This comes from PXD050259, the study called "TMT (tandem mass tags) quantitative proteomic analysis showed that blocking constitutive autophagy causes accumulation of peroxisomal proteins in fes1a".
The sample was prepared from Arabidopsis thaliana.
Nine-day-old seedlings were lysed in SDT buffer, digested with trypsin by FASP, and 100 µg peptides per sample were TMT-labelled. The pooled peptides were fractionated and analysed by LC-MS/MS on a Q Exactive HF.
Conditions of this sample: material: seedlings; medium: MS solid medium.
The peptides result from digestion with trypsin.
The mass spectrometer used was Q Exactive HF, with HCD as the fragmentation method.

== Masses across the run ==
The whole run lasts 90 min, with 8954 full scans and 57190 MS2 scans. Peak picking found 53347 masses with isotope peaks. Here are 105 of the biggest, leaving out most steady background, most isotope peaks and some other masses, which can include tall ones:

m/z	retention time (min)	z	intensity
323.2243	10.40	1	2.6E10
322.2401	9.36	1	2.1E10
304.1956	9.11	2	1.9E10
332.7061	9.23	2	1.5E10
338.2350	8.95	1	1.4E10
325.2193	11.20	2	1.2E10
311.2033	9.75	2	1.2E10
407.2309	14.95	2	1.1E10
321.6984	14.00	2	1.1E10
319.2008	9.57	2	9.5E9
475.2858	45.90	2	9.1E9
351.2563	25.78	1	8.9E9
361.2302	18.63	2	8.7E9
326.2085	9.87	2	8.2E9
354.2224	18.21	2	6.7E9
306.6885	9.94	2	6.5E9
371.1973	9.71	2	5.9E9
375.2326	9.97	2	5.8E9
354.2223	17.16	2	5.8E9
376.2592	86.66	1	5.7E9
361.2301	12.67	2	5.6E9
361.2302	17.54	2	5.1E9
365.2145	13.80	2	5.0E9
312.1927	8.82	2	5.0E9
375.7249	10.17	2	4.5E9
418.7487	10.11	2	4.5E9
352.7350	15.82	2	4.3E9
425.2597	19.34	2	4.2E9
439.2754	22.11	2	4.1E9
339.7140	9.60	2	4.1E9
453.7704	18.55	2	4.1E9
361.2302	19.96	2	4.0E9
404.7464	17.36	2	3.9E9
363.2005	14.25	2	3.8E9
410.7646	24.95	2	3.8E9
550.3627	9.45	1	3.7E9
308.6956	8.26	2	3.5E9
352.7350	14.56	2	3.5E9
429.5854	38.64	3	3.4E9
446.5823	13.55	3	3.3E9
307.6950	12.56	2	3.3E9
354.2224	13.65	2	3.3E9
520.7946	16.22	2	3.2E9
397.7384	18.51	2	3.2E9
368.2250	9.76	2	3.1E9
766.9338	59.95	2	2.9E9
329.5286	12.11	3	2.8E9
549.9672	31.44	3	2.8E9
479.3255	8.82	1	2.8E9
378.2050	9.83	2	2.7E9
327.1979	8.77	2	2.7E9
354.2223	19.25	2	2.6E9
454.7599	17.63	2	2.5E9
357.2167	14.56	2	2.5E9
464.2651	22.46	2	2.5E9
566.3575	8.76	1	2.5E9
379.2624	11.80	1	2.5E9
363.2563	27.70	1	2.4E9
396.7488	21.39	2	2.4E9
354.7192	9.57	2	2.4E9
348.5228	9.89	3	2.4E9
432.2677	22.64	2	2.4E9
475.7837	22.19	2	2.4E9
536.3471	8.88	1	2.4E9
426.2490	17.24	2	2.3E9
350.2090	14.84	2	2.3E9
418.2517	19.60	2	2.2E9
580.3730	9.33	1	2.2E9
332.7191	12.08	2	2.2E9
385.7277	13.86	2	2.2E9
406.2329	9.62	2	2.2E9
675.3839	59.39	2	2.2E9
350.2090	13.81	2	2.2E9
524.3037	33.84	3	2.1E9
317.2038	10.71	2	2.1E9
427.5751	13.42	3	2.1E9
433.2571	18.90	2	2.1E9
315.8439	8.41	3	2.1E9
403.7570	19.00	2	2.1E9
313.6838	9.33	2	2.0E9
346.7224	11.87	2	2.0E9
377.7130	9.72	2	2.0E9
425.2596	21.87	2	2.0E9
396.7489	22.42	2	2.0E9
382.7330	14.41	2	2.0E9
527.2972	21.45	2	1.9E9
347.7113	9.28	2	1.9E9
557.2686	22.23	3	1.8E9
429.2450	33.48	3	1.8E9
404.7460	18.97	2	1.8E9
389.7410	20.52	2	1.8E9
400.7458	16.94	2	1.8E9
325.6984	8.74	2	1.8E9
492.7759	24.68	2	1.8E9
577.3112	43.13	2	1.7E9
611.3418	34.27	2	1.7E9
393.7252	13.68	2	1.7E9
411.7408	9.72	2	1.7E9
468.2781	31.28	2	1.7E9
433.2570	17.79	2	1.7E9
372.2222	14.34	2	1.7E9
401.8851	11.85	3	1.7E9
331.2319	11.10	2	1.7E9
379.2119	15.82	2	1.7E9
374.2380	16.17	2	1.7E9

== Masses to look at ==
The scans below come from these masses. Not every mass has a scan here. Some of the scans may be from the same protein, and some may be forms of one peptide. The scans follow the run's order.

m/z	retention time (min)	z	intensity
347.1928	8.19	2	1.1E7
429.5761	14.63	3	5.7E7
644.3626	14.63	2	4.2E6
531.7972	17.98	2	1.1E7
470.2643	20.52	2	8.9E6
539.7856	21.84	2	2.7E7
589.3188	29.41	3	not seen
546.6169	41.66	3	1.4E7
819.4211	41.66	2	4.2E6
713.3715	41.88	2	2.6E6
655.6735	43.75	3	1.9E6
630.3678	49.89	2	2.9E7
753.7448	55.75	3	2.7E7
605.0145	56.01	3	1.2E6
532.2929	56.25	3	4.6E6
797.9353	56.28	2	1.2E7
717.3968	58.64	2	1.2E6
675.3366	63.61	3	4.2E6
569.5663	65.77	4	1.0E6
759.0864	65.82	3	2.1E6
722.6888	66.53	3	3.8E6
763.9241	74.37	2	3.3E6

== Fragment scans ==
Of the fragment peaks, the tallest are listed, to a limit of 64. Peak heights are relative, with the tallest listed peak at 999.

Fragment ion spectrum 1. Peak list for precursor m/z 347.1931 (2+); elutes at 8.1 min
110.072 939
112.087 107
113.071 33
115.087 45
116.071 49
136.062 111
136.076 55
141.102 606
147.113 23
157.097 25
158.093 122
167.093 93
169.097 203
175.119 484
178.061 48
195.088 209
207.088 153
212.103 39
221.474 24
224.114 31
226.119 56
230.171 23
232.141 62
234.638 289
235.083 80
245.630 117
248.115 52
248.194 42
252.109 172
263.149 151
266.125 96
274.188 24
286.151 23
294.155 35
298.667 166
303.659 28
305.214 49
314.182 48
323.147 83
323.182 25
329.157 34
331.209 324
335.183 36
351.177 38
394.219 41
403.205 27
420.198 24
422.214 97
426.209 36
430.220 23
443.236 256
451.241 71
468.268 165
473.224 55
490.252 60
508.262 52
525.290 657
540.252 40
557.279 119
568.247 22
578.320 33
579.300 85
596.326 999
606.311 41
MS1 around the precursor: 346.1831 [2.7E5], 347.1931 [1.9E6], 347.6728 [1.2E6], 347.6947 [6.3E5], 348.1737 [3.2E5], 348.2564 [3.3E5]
Fragment assignments: y1 at 175.119; y2 at 274.188; y3 at 331.209; y4 at 468.268; y4++ at 234.638; y5 at 525.290; y5++ at 263.149; y6 at 596.326; y6++ at 298.667; b2 at 169.097; b3 at 226.119; b5 at 420.198; y1-NH3 at 158.093; y3-NH3 at 314.182; y4-NH3 at 451.241; y5-NH3 at 508.262; y6-NH3 at 579.300; a2 at 141.102; GV internal at 157.097; GH-CO internal at 167.093; GH internal at 195.088; GHG internal at 252.109; AGH internal at 266.125; HGV internal at 294.155; AGHG internal at 323.147; GHGV internal at 351.177; imm. H at 110.072; imm. R-NH3 at 112.087
First choice: PAGHGVR [almost certain]
From: Large ribosomal subunit protein eL21z/eL21y (RPL21A, Q43291) (or a close relative)

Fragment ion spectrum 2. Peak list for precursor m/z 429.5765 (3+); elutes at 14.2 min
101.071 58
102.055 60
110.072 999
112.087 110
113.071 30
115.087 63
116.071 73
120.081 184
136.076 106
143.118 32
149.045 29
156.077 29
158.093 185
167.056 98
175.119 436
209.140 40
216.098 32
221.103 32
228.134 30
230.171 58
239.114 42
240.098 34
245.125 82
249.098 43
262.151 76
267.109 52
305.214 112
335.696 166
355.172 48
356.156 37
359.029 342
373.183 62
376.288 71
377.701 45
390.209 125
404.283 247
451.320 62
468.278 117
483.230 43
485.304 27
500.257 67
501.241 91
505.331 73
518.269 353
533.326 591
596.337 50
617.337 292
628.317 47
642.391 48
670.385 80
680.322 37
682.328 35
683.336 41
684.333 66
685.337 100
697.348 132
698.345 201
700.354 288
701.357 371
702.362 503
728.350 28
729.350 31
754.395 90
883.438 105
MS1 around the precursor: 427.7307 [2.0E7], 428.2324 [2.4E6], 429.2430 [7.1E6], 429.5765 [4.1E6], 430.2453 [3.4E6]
Fragment assignments: y1 at 175.119; y2 at 262.151; y3 at 390.209; y4 at 518.269; y5 at 617.337; y6 at 754.395; y6++ at 377.701; y7 at 883.438; b1 at 404.283; b2 at 533.326; b3 at 670.385; b3++ at 335.696; y1-NH3 at 158.093; y2-NH3 at 245.125; y3-NH3 at 373.183; y4-H2O at 500.257; y4-NH3 at 501.241; a1 at 376.288; a2 at 505.331; a3 at 642.391; QS internal at 216.098; VQ internal at 228.134; EH-CO internal at 239.114; EH-H2O internal at 249.098; EH internal at 267.109; imm. Q at 101.071; imm. E at 102.055; imm. H at 110.072; imm. R-NH3 at 112.087; whole tag at 305.214
First choice: [TMTpro]-VEHVQQSR [almost certain]
From: Large ribosomal subunit protein eL21z/eL21y (RPL21A, Q43291) (or a close relative)

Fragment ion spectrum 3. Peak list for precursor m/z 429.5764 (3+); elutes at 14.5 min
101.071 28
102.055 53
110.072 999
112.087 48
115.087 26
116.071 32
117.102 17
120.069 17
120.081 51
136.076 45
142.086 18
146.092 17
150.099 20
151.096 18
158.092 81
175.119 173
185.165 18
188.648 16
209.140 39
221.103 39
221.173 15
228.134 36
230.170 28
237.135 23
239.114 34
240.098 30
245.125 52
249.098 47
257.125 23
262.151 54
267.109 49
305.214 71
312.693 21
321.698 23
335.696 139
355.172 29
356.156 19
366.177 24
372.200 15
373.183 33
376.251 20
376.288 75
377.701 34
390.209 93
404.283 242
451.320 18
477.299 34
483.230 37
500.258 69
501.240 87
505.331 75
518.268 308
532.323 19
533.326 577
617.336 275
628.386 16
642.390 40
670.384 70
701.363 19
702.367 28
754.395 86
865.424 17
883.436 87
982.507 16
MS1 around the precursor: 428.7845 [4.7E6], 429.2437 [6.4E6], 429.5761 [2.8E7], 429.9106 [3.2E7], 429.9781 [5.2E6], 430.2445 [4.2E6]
Same precursor as scan 2 and at about the same time. Recurring here: scan 2's y1, y2, y3, y4, y5, y6, y6++ and y7.
Fragment assignments: y1 at 175.119; y2 at 262.151; y3 at 390.209; y4 at 518.268; y5 at 617.336; y6 at 754.395; y6++ at 377.701; y7 at 883.436; b1 at 404.283; b2 at 533.326; b3 at 670.384; b3++ at 335.696; y1-NH3 at 158.092; y2-NH3 at 245.125; y3-H2O at 372.200; y3-NH3 at 373.183; y4-H2O at 500.258; y4-NH3 at 501.240; y7-H2O at 865.424; a1 at 376.288; a2 at 505.331; a3 at 642.390; HV-CO internal at 209.140; VQ internal at 228.134; HV internal at 237.135; EH-CO internal at 239.114; EH-H2O internal at 249.098; QQ internal at 257.125; EH internal at 267.109; EHV internal at 366.177; imm. Q at 101.071; imm. E at 102.055; imm. H at 110.072; imm. R-NH3 at 112.087; whole tag at 305.214
First choice: [TMTpro]-VEHVQQSR [almost certain]
From: Large ribosomal subunit protein eL21z/eL21y (RPL21A, Q43291) (or a close relative)

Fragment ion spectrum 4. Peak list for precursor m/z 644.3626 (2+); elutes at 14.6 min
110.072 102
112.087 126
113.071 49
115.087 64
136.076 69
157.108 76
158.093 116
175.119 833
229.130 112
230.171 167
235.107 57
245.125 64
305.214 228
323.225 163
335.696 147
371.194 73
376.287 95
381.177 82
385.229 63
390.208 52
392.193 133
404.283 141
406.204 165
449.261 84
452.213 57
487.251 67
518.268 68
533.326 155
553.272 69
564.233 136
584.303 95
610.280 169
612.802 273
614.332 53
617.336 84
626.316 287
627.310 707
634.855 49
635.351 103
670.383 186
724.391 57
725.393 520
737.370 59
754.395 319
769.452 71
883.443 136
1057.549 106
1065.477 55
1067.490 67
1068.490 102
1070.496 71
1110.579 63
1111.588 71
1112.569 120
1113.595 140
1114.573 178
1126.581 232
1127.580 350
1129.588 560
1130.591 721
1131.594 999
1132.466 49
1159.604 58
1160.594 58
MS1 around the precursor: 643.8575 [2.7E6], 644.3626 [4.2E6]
Fragment assignments: y1 at 175.119; y3 at 390.208; y4 at 518.268; y5 at 617.336; y6 at 754.395; y7 at 883.443; b1 at 404.283; b2 at 533.326; b3 at 670.383; b4 at 769.452; b4++ at 385.229; b5++ at 449.261; y1-H2O at 157.108; y1-NH3 at 158.093; y2-NH3 at 245.125; y6-NH3 at 737.370; a1 at 376.287; p-H2O++ at 634.855; p-NH3++ at 635.351; imm. H at 110.072; imm. R-NH3 at 112.087; whole tag at 305.214
First choice: [TMTpro]-VEHVQQSR at M+1 [almost certain]
From: Large ribosomal subunit protein eL21z/eL21y (RPL21A, Q43291) (or a close relative)

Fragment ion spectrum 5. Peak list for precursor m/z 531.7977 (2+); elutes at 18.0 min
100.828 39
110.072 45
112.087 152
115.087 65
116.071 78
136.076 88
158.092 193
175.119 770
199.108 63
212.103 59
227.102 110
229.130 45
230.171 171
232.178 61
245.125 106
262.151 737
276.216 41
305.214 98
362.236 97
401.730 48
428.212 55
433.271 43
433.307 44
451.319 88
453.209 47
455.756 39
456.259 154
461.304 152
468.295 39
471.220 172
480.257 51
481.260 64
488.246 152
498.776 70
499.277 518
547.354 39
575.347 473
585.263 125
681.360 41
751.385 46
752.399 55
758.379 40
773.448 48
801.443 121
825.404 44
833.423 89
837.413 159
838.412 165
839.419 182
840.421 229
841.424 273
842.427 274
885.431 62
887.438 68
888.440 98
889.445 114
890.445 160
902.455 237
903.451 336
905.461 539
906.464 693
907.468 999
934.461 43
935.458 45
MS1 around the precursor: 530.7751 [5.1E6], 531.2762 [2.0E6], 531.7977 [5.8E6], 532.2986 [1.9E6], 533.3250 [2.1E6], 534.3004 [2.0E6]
Fragment assignments: y1 at 175.119; y2 at 262.151; y4 at 488.246; b1 at 362.236; b2 at 461.304; b3 at 575.347; b5 at 801.443; y1-NH3 at 158.092; y2-NH3 at 245.125; y4-NH3 at 471.220; y5-NH3 at 585.263; a2 at 433.307; a3 at 547.354; a5 at 773.448; imm. R-NH3 at 112.087; whole tag at 305.214
First choice: [TMTpro]-GVNPESR [almost certain]
From: 30-kDa cleavage and polyadenylation specificity factor 30 (CPSF30, A9LNK9)

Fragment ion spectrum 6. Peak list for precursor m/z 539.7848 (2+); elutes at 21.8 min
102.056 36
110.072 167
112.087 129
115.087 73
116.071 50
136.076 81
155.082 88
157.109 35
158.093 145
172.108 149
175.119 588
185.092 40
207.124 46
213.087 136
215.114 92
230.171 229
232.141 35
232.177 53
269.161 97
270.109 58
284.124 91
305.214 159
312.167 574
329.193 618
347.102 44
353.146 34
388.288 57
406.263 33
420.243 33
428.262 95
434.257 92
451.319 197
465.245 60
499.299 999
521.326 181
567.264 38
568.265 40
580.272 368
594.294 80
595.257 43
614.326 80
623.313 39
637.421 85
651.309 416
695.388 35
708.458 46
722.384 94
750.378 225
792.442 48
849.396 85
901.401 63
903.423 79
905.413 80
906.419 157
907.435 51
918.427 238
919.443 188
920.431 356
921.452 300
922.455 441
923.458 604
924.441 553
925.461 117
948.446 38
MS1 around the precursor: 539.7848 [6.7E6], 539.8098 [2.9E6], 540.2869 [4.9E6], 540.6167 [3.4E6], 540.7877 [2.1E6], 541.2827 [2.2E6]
Fragment assignments: y1 at 175.119; y2 at 232.141; y3 at 329.193; y4 at 428.262; y5 at 499.299; y6 at 614.326; b1 at 465.245; b2 at 580.272; b3 at 651.309; b4 at 750.378; y1-H2O at 157.109; y1-NH3 at 158.093; y2-NH3 at 215.114; y3-NH3 at 312.167; a3 at 623.313; a4 at 722.384; PG internal at 155.082; imm. R-NH3 at 112.087; whole tag at 305.214
First choice: [TMTpro]-C[Carbamidomethyl]DAVPGR [almost certain]
From: Cytochrome c oxidase subunit 2 (COX2, P93285)

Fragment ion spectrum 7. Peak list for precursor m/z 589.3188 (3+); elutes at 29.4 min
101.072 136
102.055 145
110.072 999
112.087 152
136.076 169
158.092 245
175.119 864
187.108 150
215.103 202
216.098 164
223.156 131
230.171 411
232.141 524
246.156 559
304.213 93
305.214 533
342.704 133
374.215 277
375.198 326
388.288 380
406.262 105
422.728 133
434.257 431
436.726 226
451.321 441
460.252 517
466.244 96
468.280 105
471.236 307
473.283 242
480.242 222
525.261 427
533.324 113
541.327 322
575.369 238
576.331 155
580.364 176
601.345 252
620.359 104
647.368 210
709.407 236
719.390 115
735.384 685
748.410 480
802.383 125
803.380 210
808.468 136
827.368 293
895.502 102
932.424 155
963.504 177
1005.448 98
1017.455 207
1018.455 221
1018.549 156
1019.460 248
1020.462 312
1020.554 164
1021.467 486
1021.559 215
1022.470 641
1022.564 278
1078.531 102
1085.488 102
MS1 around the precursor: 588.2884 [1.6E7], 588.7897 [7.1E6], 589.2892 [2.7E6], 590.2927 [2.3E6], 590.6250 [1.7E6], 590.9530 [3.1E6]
Fragment assignments: -
First choice: unknown

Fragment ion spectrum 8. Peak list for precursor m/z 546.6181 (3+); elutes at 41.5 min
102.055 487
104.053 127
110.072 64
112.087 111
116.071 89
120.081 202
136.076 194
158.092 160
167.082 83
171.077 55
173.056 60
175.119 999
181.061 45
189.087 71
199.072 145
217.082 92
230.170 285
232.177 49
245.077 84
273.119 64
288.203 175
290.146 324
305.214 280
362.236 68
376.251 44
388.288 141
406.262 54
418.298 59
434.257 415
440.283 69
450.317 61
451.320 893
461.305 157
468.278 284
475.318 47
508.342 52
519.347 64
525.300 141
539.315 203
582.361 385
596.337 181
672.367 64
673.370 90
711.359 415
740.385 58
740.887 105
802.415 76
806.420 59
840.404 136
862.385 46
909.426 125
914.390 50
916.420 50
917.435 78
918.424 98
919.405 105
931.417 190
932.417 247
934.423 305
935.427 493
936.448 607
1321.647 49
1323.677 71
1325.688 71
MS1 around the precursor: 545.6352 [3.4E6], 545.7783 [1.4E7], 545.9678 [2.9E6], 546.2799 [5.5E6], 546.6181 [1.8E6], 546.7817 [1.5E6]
Fragment assignments: y1 at 451.320; y2 at 582.361; b1 at 468.278; b2 at 539.315; b3 at 596.337; b4 at 711.359; b5 at 840.404; b6-H2O at 909.426; a1 at 440.283; imm. E at 102.055; imm. M at 104.053; imm. Y at 136.076; whole tag at 305.214
First choice: [TMTpro]-YAGDESEMK[TMTpro] [almost certain]
From: Probable carotenoid cleavage dioxygenase 4, chloroplastic (CCD4, O49675)

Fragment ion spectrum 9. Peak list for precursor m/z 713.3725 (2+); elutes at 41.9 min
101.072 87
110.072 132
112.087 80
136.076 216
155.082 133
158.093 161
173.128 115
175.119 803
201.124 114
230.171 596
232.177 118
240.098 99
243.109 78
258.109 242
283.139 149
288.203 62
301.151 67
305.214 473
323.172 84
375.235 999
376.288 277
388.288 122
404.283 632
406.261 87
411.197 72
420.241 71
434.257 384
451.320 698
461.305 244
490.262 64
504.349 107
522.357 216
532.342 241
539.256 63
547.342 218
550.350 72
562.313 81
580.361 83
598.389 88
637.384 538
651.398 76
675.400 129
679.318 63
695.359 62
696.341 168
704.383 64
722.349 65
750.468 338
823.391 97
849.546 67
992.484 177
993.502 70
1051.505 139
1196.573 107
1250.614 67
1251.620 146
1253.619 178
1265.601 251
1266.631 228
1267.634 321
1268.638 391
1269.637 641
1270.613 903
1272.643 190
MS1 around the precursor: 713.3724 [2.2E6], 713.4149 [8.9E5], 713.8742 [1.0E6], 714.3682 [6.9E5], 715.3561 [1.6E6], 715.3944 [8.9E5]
Fragment assignments: y1 at 175.119; y2 at 288.203; y3 at 375.235; y4 at 490.262; y8 at 992.484; b1 at 434.257; b2 at 562.313; b3 at 722.349; b4 at 823.391; b6 at 1051.505; b8 at 1251.620; y1-NH3 at 158.093; a1 at 406.261; imm. Q at 101.072; imm. R-NH3 at 112.087; whole tag at 305.214
First choice: [TMTpro]-EQC[Carbamidomethyl]TLDSIR [almost certain]
From: Formiminotransferase cyclodeaminase-like protein (FTCD-L, Q9SKT4)

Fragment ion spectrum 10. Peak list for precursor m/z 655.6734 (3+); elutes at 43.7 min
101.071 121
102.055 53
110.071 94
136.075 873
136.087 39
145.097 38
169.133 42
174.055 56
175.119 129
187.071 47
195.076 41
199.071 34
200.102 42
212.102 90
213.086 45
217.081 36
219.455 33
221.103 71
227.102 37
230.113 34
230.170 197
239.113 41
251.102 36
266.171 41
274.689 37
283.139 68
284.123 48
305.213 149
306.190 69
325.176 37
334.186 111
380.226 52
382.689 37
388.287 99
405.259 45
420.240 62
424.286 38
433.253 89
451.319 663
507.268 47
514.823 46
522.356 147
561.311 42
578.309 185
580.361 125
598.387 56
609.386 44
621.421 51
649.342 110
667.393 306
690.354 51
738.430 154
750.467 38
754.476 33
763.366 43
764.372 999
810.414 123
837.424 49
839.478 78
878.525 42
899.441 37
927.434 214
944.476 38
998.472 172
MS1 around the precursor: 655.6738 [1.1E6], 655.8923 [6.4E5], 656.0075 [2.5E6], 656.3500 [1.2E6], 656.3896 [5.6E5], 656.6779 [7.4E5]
Fragment assignments: y1 at 451.319; y2 at 580.361; y3 at 667.393; y4 at 738.430; y5 at 839.478; b1 at 420.240; b2 at 507.268; b3 at 578.309; b4 at 649.342; b5 at 764.372; b6 at 927.434; b7 at 998.472; a6 at 899.441; AD internal at 187.071; SE-H2O internal at 199.071; AQ internal at 200.102; QT-H2O internal at 212.102; SE internal at 217.081; QT internal at 230.113; imm. Q at 101.071; imm. E at 102.055; imm. Y at 136.075; whole tag at 305.213
First choice: [TMTpro]-DSAADYAQTASEK[TMTpro] [almost certain]
From: Protein kinase domain-containing protein (AXX17_At5g16450, A0A178UAA2)

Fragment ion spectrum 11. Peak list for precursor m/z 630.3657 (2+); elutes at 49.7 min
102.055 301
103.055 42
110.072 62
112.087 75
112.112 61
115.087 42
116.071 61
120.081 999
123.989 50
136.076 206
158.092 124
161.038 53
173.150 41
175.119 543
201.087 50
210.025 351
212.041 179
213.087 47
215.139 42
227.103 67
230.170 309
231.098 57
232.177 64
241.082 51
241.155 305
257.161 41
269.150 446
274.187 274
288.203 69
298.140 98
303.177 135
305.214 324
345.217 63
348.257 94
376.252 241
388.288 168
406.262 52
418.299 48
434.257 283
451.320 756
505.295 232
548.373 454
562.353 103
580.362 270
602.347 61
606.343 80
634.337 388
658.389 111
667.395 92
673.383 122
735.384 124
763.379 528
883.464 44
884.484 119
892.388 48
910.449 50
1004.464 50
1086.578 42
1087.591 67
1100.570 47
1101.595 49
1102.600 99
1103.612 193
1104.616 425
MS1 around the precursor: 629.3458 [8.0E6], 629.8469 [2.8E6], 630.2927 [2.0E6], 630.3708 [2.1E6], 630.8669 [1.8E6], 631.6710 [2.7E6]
Fragment assignments: y1 at 175.119; y2 at 274.187; y6 at 658.389; y8 at 884.484; b1 at 376.252; b3 at 602.347; b4 at 673.383; y1-NH3 at 158.092; y2-NH3 at 257.161; a1 at 348.257; imm. E at 102.055; imm. R-NH3 at 112.087; whole tag at 305.214
First choice: [TMTpro]-APEALAEVR [almost certain]
From: Alpha-L-fucosidase 2 (FUC95A, Q8L7W8)

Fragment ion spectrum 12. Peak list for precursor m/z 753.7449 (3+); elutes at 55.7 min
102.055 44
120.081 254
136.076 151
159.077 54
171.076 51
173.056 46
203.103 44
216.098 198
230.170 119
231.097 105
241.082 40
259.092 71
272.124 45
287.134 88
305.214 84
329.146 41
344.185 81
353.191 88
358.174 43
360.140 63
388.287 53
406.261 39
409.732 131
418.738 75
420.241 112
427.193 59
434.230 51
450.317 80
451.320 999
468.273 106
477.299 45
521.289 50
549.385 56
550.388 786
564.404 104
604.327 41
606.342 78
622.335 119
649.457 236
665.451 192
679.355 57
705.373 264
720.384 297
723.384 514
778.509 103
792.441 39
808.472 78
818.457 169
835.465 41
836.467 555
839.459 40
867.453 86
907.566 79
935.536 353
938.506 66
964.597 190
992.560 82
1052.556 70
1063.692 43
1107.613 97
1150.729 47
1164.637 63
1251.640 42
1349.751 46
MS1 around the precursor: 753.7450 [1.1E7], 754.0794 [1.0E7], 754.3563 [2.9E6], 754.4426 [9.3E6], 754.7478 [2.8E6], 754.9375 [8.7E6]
Fragment assignments: y1 at 451.320; y2 at 550.388; y3 at 649.457; b1 at 420.241; b2 at 521.289; b3 at 622.335; b4 at 723.384; b5 at 836.467; b6 at 935.536; b7 at 992.560; b10 at 1251.640; b3-H2O at 604.327; b4-H2O at 705.373; b5-H2O at 818.457; a5 at 808.472; GD internal at 173.056; TT internal at 203.103; TE internal at 231.097; EE-H2O internal at 241.082; EE internal at 259.092; VGD internal at 272.124; VGDG internal at 329.146; TEE internal at 360.140; imm. E at 102.055; whole tag at 305.214
First choice: [TMTpro]-DTTTIVGDGSTEEVVK[TMTpro] [almost certain]
From: Chaperonin 60 subunit beta 3, chloroplastic (CPN60B3, C0Z361)

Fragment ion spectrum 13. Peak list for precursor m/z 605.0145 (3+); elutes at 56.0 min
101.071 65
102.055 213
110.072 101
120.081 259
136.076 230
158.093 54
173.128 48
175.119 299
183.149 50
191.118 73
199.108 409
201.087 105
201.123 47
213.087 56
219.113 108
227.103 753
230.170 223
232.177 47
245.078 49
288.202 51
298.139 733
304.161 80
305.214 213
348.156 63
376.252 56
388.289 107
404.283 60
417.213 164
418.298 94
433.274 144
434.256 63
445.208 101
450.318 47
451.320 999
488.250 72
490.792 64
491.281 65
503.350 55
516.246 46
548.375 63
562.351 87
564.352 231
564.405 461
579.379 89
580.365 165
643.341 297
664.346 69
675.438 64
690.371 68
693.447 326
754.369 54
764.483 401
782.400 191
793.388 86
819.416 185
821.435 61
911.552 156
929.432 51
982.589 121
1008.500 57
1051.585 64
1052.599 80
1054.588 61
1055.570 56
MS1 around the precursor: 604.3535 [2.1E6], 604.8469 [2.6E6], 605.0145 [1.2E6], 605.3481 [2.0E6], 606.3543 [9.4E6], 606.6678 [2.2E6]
Fragment assignments: y1 at 451.320; y2 at 579.379; b1 at 434.256; b3 at 664.346; b4 at 793.388; y2-NH3 at 562.351; y3-NH3 at 675.438; imm. Q at 101.071; imm. E at 102.055; whole tag at 305.214
First choice: [TMTpro]-ETEETNLLQK[TMTpro] [almost certain]
From: Vacuolar protein sorting-associated protein 53 A (VPS53, Q0WQF4)

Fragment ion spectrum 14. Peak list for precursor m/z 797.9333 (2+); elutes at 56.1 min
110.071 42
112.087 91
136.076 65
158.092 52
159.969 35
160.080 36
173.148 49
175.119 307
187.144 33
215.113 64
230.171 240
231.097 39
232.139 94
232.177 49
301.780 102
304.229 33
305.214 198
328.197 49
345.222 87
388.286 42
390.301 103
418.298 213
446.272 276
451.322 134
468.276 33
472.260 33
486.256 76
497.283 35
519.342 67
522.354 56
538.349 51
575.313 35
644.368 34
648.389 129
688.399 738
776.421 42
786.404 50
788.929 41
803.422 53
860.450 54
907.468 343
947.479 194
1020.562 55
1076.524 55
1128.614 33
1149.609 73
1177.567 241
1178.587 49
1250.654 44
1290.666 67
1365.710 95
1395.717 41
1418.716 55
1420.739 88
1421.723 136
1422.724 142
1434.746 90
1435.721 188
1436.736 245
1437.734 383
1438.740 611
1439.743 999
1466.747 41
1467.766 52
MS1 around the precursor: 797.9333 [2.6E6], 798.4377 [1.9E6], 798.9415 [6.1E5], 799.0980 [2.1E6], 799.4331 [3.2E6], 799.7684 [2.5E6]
Fragment assignments: y1 at 175.119; y2 at 232.139; y3 at 345.222; y4 at 446.272; y5 at 575.313; y6 at 688.399; y7 at 803.422; y8 at 860.450; y9 at 947.479; y10 at 1076.524; y11 at 1177.567; b1 at 418.298; b2 at 519.342; b3 at 648.389; b6 at 907.468; b7 at 1020.562; b8 at 1149.609; b9 at 1250.654; b11 at 1420.739; y1-NH3 at 158.092; y2-NH3 at 215.113; y3-NH3 at 328.197; y7-NH3 at 786.404; a1 at 390.301; p-H2O++ at 788.929; TE internal at 231.097; imm. R-NH3 at 112.087; whole tag at 305.214
First choice: [TMTpro]-LTESGDIETIGR [almost certain]
From: Probable carotenoid cleavage dioxygenase 4, chloroplastic (CCD4, O49675)

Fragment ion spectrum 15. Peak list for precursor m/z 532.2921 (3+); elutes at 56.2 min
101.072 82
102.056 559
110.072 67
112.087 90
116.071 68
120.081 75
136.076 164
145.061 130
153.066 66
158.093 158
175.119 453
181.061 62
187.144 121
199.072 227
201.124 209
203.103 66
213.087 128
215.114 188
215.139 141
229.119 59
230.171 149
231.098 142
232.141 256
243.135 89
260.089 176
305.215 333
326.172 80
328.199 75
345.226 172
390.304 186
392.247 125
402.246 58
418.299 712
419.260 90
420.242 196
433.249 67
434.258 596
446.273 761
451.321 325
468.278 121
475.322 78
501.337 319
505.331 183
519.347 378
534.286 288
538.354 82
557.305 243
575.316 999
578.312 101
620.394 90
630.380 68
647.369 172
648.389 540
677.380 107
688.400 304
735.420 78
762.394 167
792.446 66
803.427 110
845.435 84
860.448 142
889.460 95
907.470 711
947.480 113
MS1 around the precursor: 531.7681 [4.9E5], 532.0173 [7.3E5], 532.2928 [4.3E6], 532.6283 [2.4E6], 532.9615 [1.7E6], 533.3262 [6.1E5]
Same neutral mass as scan 14, in a different charge state and at about the same time. Recurring here: that scan's y2, y3, y4, y5, y6, y7, y8 and y9.
Fragment assignments: y1 at 175.119; y2 at 232.141; y3 at 345.226; y4 at 446.273; y5 at 575.316; y6 at 688.400; y7 at 803.427; y8 at 860.448; y9 at 947.480; b1 at 418.299; b2 at 519.347; b3 at 648.389; b4 at 735.420; b5 at 792.446; b6 at 907.470; y1-NH3 at 158.093; y2-NH3 at 215.114; y3-NH3 at 328.199; y5-H2O at 557.305; b2-H2O at 501.337; b3-H2O at 630.380; b6-H2O at 889.460; a1 at 390.304; a3 at 620.394; SG internal at 145.061; TI-CO internal at 187.144; DI-CO internal at 201.124; TE-CO internal at 203.103; TE-H2O internal at 213.087; TI internal at 215.139; DI internal at 229.119; TE internal at 231.098; IE internal at 243.135; SGD internal at 260.089; imm. E at 102.056; imm. R-NH3 at 112.087; whole tag at 305.215
First choice: [TMTpro]-LTESGDIETIGR [almost certain]
From: Probable carotenoid cleavage dioxygenase 4, chloroplastic (CCD4, O49675)

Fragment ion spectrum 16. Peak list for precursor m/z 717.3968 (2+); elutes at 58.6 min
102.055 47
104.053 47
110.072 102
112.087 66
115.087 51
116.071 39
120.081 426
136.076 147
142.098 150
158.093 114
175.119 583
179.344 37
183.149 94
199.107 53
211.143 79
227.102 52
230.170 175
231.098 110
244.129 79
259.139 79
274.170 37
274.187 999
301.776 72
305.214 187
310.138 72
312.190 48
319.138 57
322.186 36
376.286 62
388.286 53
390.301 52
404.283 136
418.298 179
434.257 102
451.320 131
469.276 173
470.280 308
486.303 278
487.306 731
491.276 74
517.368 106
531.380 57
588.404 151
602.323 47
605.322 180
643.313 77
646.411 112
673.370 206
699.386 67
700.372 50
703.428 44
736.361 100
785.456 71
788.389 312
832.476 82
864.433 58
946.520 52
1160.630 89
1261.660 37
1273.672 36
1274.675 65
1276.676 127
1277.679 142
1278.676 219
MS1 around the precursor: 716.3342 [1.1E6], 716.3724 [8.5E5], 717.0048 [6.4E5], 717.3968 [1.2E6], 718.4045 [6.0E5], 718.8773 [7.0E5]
Fragment assignments: y1 at 175.119; y2 at 274.187; y5 at 602.323; y7 at 788.389; b1 at 418.298; b2 at 531.380; b3 at 646.411; b4 at 703.428; b5 at 832.476; b6 at 946.520; b8 at 1160.630; y1-NH3 at 158.093; y4-H2O at 470.280; a1 at 390.301; imm. E at 102.055; imm. R-NH3 at 112.087; whole tag at 305.214
First choice: [TMTpro]-LLDGENVDVR [almost certain]
From: Disease resistance protein RPP2B (RPP2B, F4JT80)

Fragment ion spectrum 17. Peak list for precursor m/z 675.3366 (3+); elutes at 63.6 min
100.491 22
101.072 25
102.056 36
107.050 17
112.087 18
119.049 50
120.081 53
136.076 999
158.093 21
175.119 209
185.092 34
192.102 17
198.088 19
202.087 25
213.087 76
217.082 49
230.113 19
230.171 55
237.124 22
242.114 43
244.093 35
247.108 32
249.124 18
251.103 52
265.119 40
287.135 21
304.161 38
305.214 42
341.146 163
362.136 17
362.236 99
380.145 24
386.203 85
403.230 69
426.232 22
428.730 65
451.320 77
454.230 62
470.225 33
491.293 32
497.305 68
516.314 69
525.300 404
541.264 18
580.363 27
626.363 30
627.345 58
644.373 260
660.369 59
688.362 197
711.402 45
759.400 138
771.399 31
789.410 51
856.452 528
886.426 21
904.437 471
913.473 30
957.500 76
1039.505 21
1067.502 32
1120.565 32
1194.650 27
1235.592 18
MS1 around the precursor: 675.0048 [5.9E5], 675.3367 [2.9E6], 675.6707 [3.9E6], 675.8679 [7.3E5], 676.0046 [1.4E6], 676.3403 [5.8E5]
Fragment assignments: y1 at 175.119; y2 at 304.161; y3 at 403.230; y4 at 516.314; y5 at 644.373; y6 at 759.400; y7 at 856.452; y7++ at 428.730; y8 at 957.500; y9 at 1120.565; y10 at 1235.592; b1 at 362.236; b2 at 525.300; b3 at 688.362; b4 at 789.410; b5 at 904.437; b6 at 1067.502; y1-NH3 at 158.093; y2-NH3 at 287.135; y3-NH3 at 386.203; y5-H2O at 626.363; y5-NH3 at 627.345; b4-H2O at 771.399; b5-H2O at 886.426; a2 at 497.305; a3 at 660.369; a6 at 1039.505; PD-CO internal at 185.092; PD internal at 213.087; TD internal at 217.082; YT-CO internal at 237.124; DQ internal at 244.093; YT-H2O internal at 247.108; YT internal at 265.119; PDQ internal at 341.146; YTD-H2O internal at 362.136; YTD internal at 380.145; PDQI internal at 454.230; imm. Q at 101.072; imm. E at 102.056; imm. R-NH3 at 112.087; imm. Y at 136.076; whole tag at 305.214
First choice: [TMTpro]-GYYTDYTPDQIVER [almost certain]
From: Formiminotransferase cyclodeaminase-like protein (FTCD-L, Q9SKT4)

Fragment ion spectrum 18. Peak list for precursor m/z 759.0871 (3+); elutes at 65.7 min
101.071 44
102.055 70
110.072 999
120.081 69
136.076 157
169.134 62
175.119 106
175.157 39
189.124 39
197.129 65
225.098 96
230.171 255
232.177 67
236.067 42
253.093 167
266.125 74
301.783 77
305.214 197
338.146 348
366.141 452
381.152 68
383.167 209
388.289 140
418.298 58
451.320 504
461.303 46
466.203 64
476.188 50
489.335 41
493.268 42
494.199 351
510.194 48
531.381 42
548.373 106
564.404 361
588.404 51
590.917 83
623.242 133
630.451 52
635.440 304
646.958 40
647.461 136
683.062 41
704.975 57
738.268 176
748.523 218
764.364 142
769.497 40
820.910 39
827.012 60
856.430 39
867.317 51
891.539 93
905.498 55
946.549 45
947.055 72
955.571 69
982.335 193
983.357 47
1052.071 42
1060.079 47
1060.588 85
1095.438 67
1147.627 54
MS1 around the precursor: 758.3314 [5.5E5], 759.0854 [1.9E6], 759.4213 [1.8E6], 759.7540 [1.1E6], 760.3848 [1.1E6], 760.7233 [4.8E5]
Fragment assignments: y1 at 451.320; y2 at 564.404; y3 at 635.440; y4 at 748.523; y5++ at 590.917; y6++ at 647.461; y7++ at 704.975; y8++ at 769.497; y9++ at 827.012; y10++ at 891.539; y11++ at 955.571; y12+++ at 683.062; b3 at 366.141; b4 at 494.199; b5 at 623.242; b6 at 738.268; b7 at 867.317; b8 at 982.335; b9 at 1095.438; b10++ at 764.364; b11++ at 820.910; b12++ at 856.430; y11-H2O++ at 946.549; y11-NH3++ at 947.055; b4-H2O at 476.188; a3 at 338.146; a4 at 466.203; DH-CO internal at 225.098; DH internal at 253.093; HQ internal at 266.125; DHQ internal at 381.152; DHQE internal at 510.194; imm. Q at 101.071; imm. E at 102.055; imm. H at 110.072; whole tag at 305.214
First choice: [Acetyl]-ADHQEDEDLK[TMTpro]LALK[TMTpro] [almost certain]
From: hypothetical protein (AT9943_LOCUS3133, A0A7G2E0N8)

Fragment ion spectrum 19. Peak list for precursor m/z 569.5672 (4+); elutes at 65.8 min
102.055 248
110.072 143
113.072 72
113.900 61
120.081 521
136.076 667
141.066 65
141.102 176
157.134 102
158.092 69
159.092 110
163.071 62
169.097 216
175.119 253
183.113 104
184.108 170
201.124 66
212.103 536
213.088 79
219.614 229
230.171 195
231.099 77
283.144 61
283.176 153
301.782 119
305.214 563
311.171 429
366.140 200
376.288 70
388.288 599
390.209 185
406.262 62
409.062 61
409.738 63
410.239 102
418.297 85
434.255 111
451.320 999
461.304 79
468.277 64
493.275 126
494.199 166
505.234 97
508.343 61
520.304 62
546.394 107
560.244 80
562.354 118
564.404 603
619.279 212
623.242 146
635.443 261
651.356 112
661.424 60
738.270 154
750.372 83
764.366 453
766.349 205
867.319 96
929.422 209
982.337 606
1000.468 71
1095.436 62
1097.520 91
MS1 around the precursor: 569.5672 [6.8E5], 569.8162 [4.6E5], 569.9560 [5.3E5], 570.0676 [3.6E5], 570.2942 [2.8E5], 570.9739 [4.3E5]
Same neutral mass as scan 18, at another charge and at about the same time. The peaks in common include that scan's b5, b6, b7, b8, b10++, y1, y2 and y3.
Fragment assignments: y1 at 451.320; y2 at 564.404; y3 at 635.443; b3 at 366.140; b4 at 494.199; b5 at 623.242; b6 at 738.270; b7 at 867.319; b8 at 982.337; b10++ at 764.366; y2-H2O at 546.394; DLK[TMTpro] internal at 661.424; imm. E at 102.055; imm. H at 110.072; whole tag at 305.214
First choice: [Acetyl]-ADHQEDEDLK[TMTpro]LALK[TMTpro] [almost certain]
From: hypothetical protein (AT9943_LOCUS3133, A0A7G2E0N8)

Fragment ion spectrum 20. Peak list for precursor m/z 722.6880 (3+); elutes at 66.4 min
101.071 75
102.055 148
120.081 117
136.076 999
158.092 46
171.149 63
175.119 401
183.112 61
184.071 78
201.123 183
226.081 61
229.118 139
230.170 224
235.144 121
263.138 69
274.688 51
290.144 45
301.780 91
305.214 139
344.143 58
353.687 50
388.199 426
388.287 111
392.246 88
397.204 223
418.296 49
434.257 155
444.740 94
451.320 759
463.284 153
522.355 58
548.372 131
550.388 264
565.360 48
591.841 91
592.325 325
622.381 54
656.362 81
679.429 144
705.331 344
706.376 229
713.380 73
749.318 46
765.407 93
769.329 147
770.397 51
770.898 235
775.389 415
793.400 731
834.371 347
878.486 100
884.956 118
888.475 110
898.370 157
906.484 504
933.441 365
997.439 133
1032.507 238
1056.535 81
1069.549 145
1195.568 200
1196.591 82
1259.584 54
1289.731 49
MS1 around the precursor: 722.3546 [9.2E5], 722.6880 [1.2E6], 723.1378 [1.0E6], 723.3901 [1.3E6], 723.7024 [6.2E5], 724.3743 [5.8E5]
Fragment assignments: y1 at 175.119; y2 at 290.144; y6 at 769.329; y7 at 898.370; y8 at 997.439; b1 at 392.246; b2 at 463.284; b3 at 592.325; b5 at 793.400; b6 at 906.484; b7 at 1069.549; y1-NH3 at 158.092; y6-CH4SO at 705.331; y7-CH4SO at 834.371; y8-CH4SO at 933.441; y9-CH4SO at 1032.507; y10-CH4SO at 1195.568; b5-H2O at 775.389; b6-H2O at 888.475; a5 at 765.407; a6 at 878.486; SL-H2O internal at 183.112; SL internal at 201.123; VE internal at 229.118; YV-CO internal at 235.144; YV internal at 263.138; imm. Q at 101.071; imm. E at 102.055; imm. F at 120.081; imm. Y at 136.076; whole tag at 305.214
First choice: [TMTpro]-SAENSLYVVEGM[Oxidation]QFDR at M+1 [almost certain]
From: Chaperonin 60 subunit beta 3, chloroplastic (CPN60B3, C0Z361)

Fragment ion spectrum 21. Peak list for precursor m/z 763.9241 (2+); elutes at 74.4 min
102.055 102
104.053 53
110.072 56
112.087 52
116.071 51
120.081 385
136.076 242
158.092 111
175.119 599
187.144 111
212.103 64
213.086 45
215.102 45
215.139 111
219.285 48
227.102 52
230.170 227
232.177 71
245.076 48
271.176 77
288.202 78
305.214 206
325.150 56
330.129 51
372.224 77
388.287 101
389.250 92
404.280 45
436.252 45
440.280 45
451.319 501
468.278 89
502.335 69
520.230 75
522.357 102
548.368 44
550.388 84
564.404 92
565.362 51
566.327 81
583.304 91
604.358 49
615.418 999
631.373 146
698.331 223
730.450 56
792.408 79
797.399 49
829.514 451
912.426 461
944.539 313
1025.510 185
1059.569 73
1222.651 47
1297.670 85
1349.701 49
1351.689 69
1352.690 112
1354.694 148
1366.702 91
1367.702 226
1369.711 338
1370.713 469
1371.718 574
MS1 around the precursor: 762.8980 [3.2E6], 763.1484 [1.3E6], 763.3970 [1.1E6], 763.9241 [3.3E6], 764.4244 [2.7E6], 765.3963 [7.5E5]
Fragment assignments: y1 at 175.119; y2 at 288.202; y3 at 389.250; y4 at 502.335; y5 at 615.418; y6 at 730.450; y7 at 829.514; y8 at 944.539; y9 at 1059.569; b1 at 468.278; b2 at 583.304; b3 at 698.331; b4 at 797.399; b5 at 912.426; b6 at 1025.510; y1-NH3 at 158.092; y2-NH3 at 271.176; y3-NH3 at 372.224; a1 at 440.280; IT-CO internal at 187.144; DV internal at 215.102; IT internal at 215.139; DDV internal at 330.129; imm. R-NH3 at 112.087; imm. Y at 136.076; whole tag at 305.214
First choice: [TMTpro]-YDDVDLITIR [almost certain]
From: adenosine kinase (AT9943_LOCUS18202, A0A7G2F5E9) (or a close relative)

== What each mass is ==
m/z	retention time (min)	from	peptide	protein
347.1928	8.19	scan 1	PAGHGVR	RPL21A (or a close relative)
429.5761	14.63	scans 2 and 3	[TMTpro]-VEHVQQSR	RPL21A (or a close relative)
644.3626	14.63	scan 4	[TMTpro]-VEHVQQSR at M+1	RPL21A (or a close relative)
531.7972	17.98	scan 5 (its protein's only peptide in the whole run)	[TMTpro]-GVNPESR	CPSF30 (rests on one peptide)
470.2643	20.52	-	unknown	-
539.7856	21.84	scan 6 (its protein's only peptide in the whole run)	[TMTpro]-C[Carbamidomethyl]DAVPGR	COX2 (rests on one peptide)
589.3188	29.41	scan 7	unknown	-
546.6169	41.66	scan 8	[TMTpro]-YAGDESEMK[TMTpro]	CCD4
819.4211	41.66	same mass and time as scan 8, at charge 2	[TMTpro]-YAGDESEMK[TMTpro]	CCD4
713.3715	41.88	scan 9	[TMTpro]-EQC[Carbamidomethyl]TLDSIR	FTCD-L
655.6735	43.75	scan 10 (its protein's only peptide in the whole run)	[TMTpro]-DSAADYAQTASEK[TMTpro]	Protein kinase domain-containing protein (A0A178UAA2) (rests on one peptide)
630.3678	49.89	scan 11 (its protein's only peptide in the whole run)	[TMTpro]-APEALAEVR	FUC95A (rests on one peptide)
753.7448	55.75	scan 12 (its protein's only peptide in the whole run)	[TMTpro]-DTTTIVGDGSTEEVVK[TMTpro]	CPN60B3 (rests on one peptide)
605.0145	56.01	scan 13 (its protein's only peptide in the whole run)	[TMTpro]-ETEETNLLQK[TMTpro]	VPS53 (rests on one peptide)
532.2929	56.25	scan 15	[TMTpro]-LTESGDIETIGR	CCD4
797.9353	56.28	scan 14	[TMTpro]-LTESGDIETIGR	CCD4
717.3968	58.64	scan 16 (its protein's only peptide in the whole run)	[TMTpro]-LLDGENVDVR	RPP2B (rests on one peptide)
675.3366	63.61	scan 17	[TMTpro]-GYYTDYTPDQIVER	FTCD-L
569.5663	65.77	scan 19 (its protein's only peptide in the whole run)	[Acetyl]-ADHQEDEDLK[TMTpro]LALK[TMTpro]	hypothetical protein (A0A7G2E0N8) (rests on one peptide)
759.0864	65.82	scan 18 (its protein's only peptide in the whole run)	[Acetyl]-ADHQEDEDLK[TMTpro]LALK[TMTpro]	hypothetical protein (A0A7G2E0N8) (rests on one peptide)
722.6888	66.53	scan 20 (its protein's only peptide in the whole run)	[TMTpro]-SAENSLYVVEGM[Oxidation]QFDR at M+1	CPN60B3 (rests on one peptide)
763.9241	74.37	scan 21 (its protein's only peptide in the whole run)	[TMTpro]-YDDVDLITIR	adenosine kinase (A0A7G2F5E9) (or a close relative) (rests on one peptide)

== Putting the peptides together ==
- Scans 1, 2, 3 and 4: 2 peptides of Large ribosomal subunit protein eL21z/eL21y (RPL21A, Q43291). These scans cover residues 2-8 and 93-100 of its 164 residues. Each could also come from a close relative.
- Scans 8, 14 and 15: 2 peptides of Probable carotenoid cleavage dioxygenase 4, chloroplastic (CCD4, O49675). These scans cover residues 262-273 and 385-393 of its 595 residues.
- Scans 9 and 17: 2 peptides of Formiminotransferase cyclodeaminase-like protein (FTCD-L, Q9SKT4). These scans cover residues 139-147 and 276-289 of its 297 residues.
- Scans 12 and 20: 2 peptides of Chaperonin 60 subunit beta 3, chloroplastic (CPN60B3, C0Z361). These scans cover residues 232-247 and 378-393 of its 597 residues.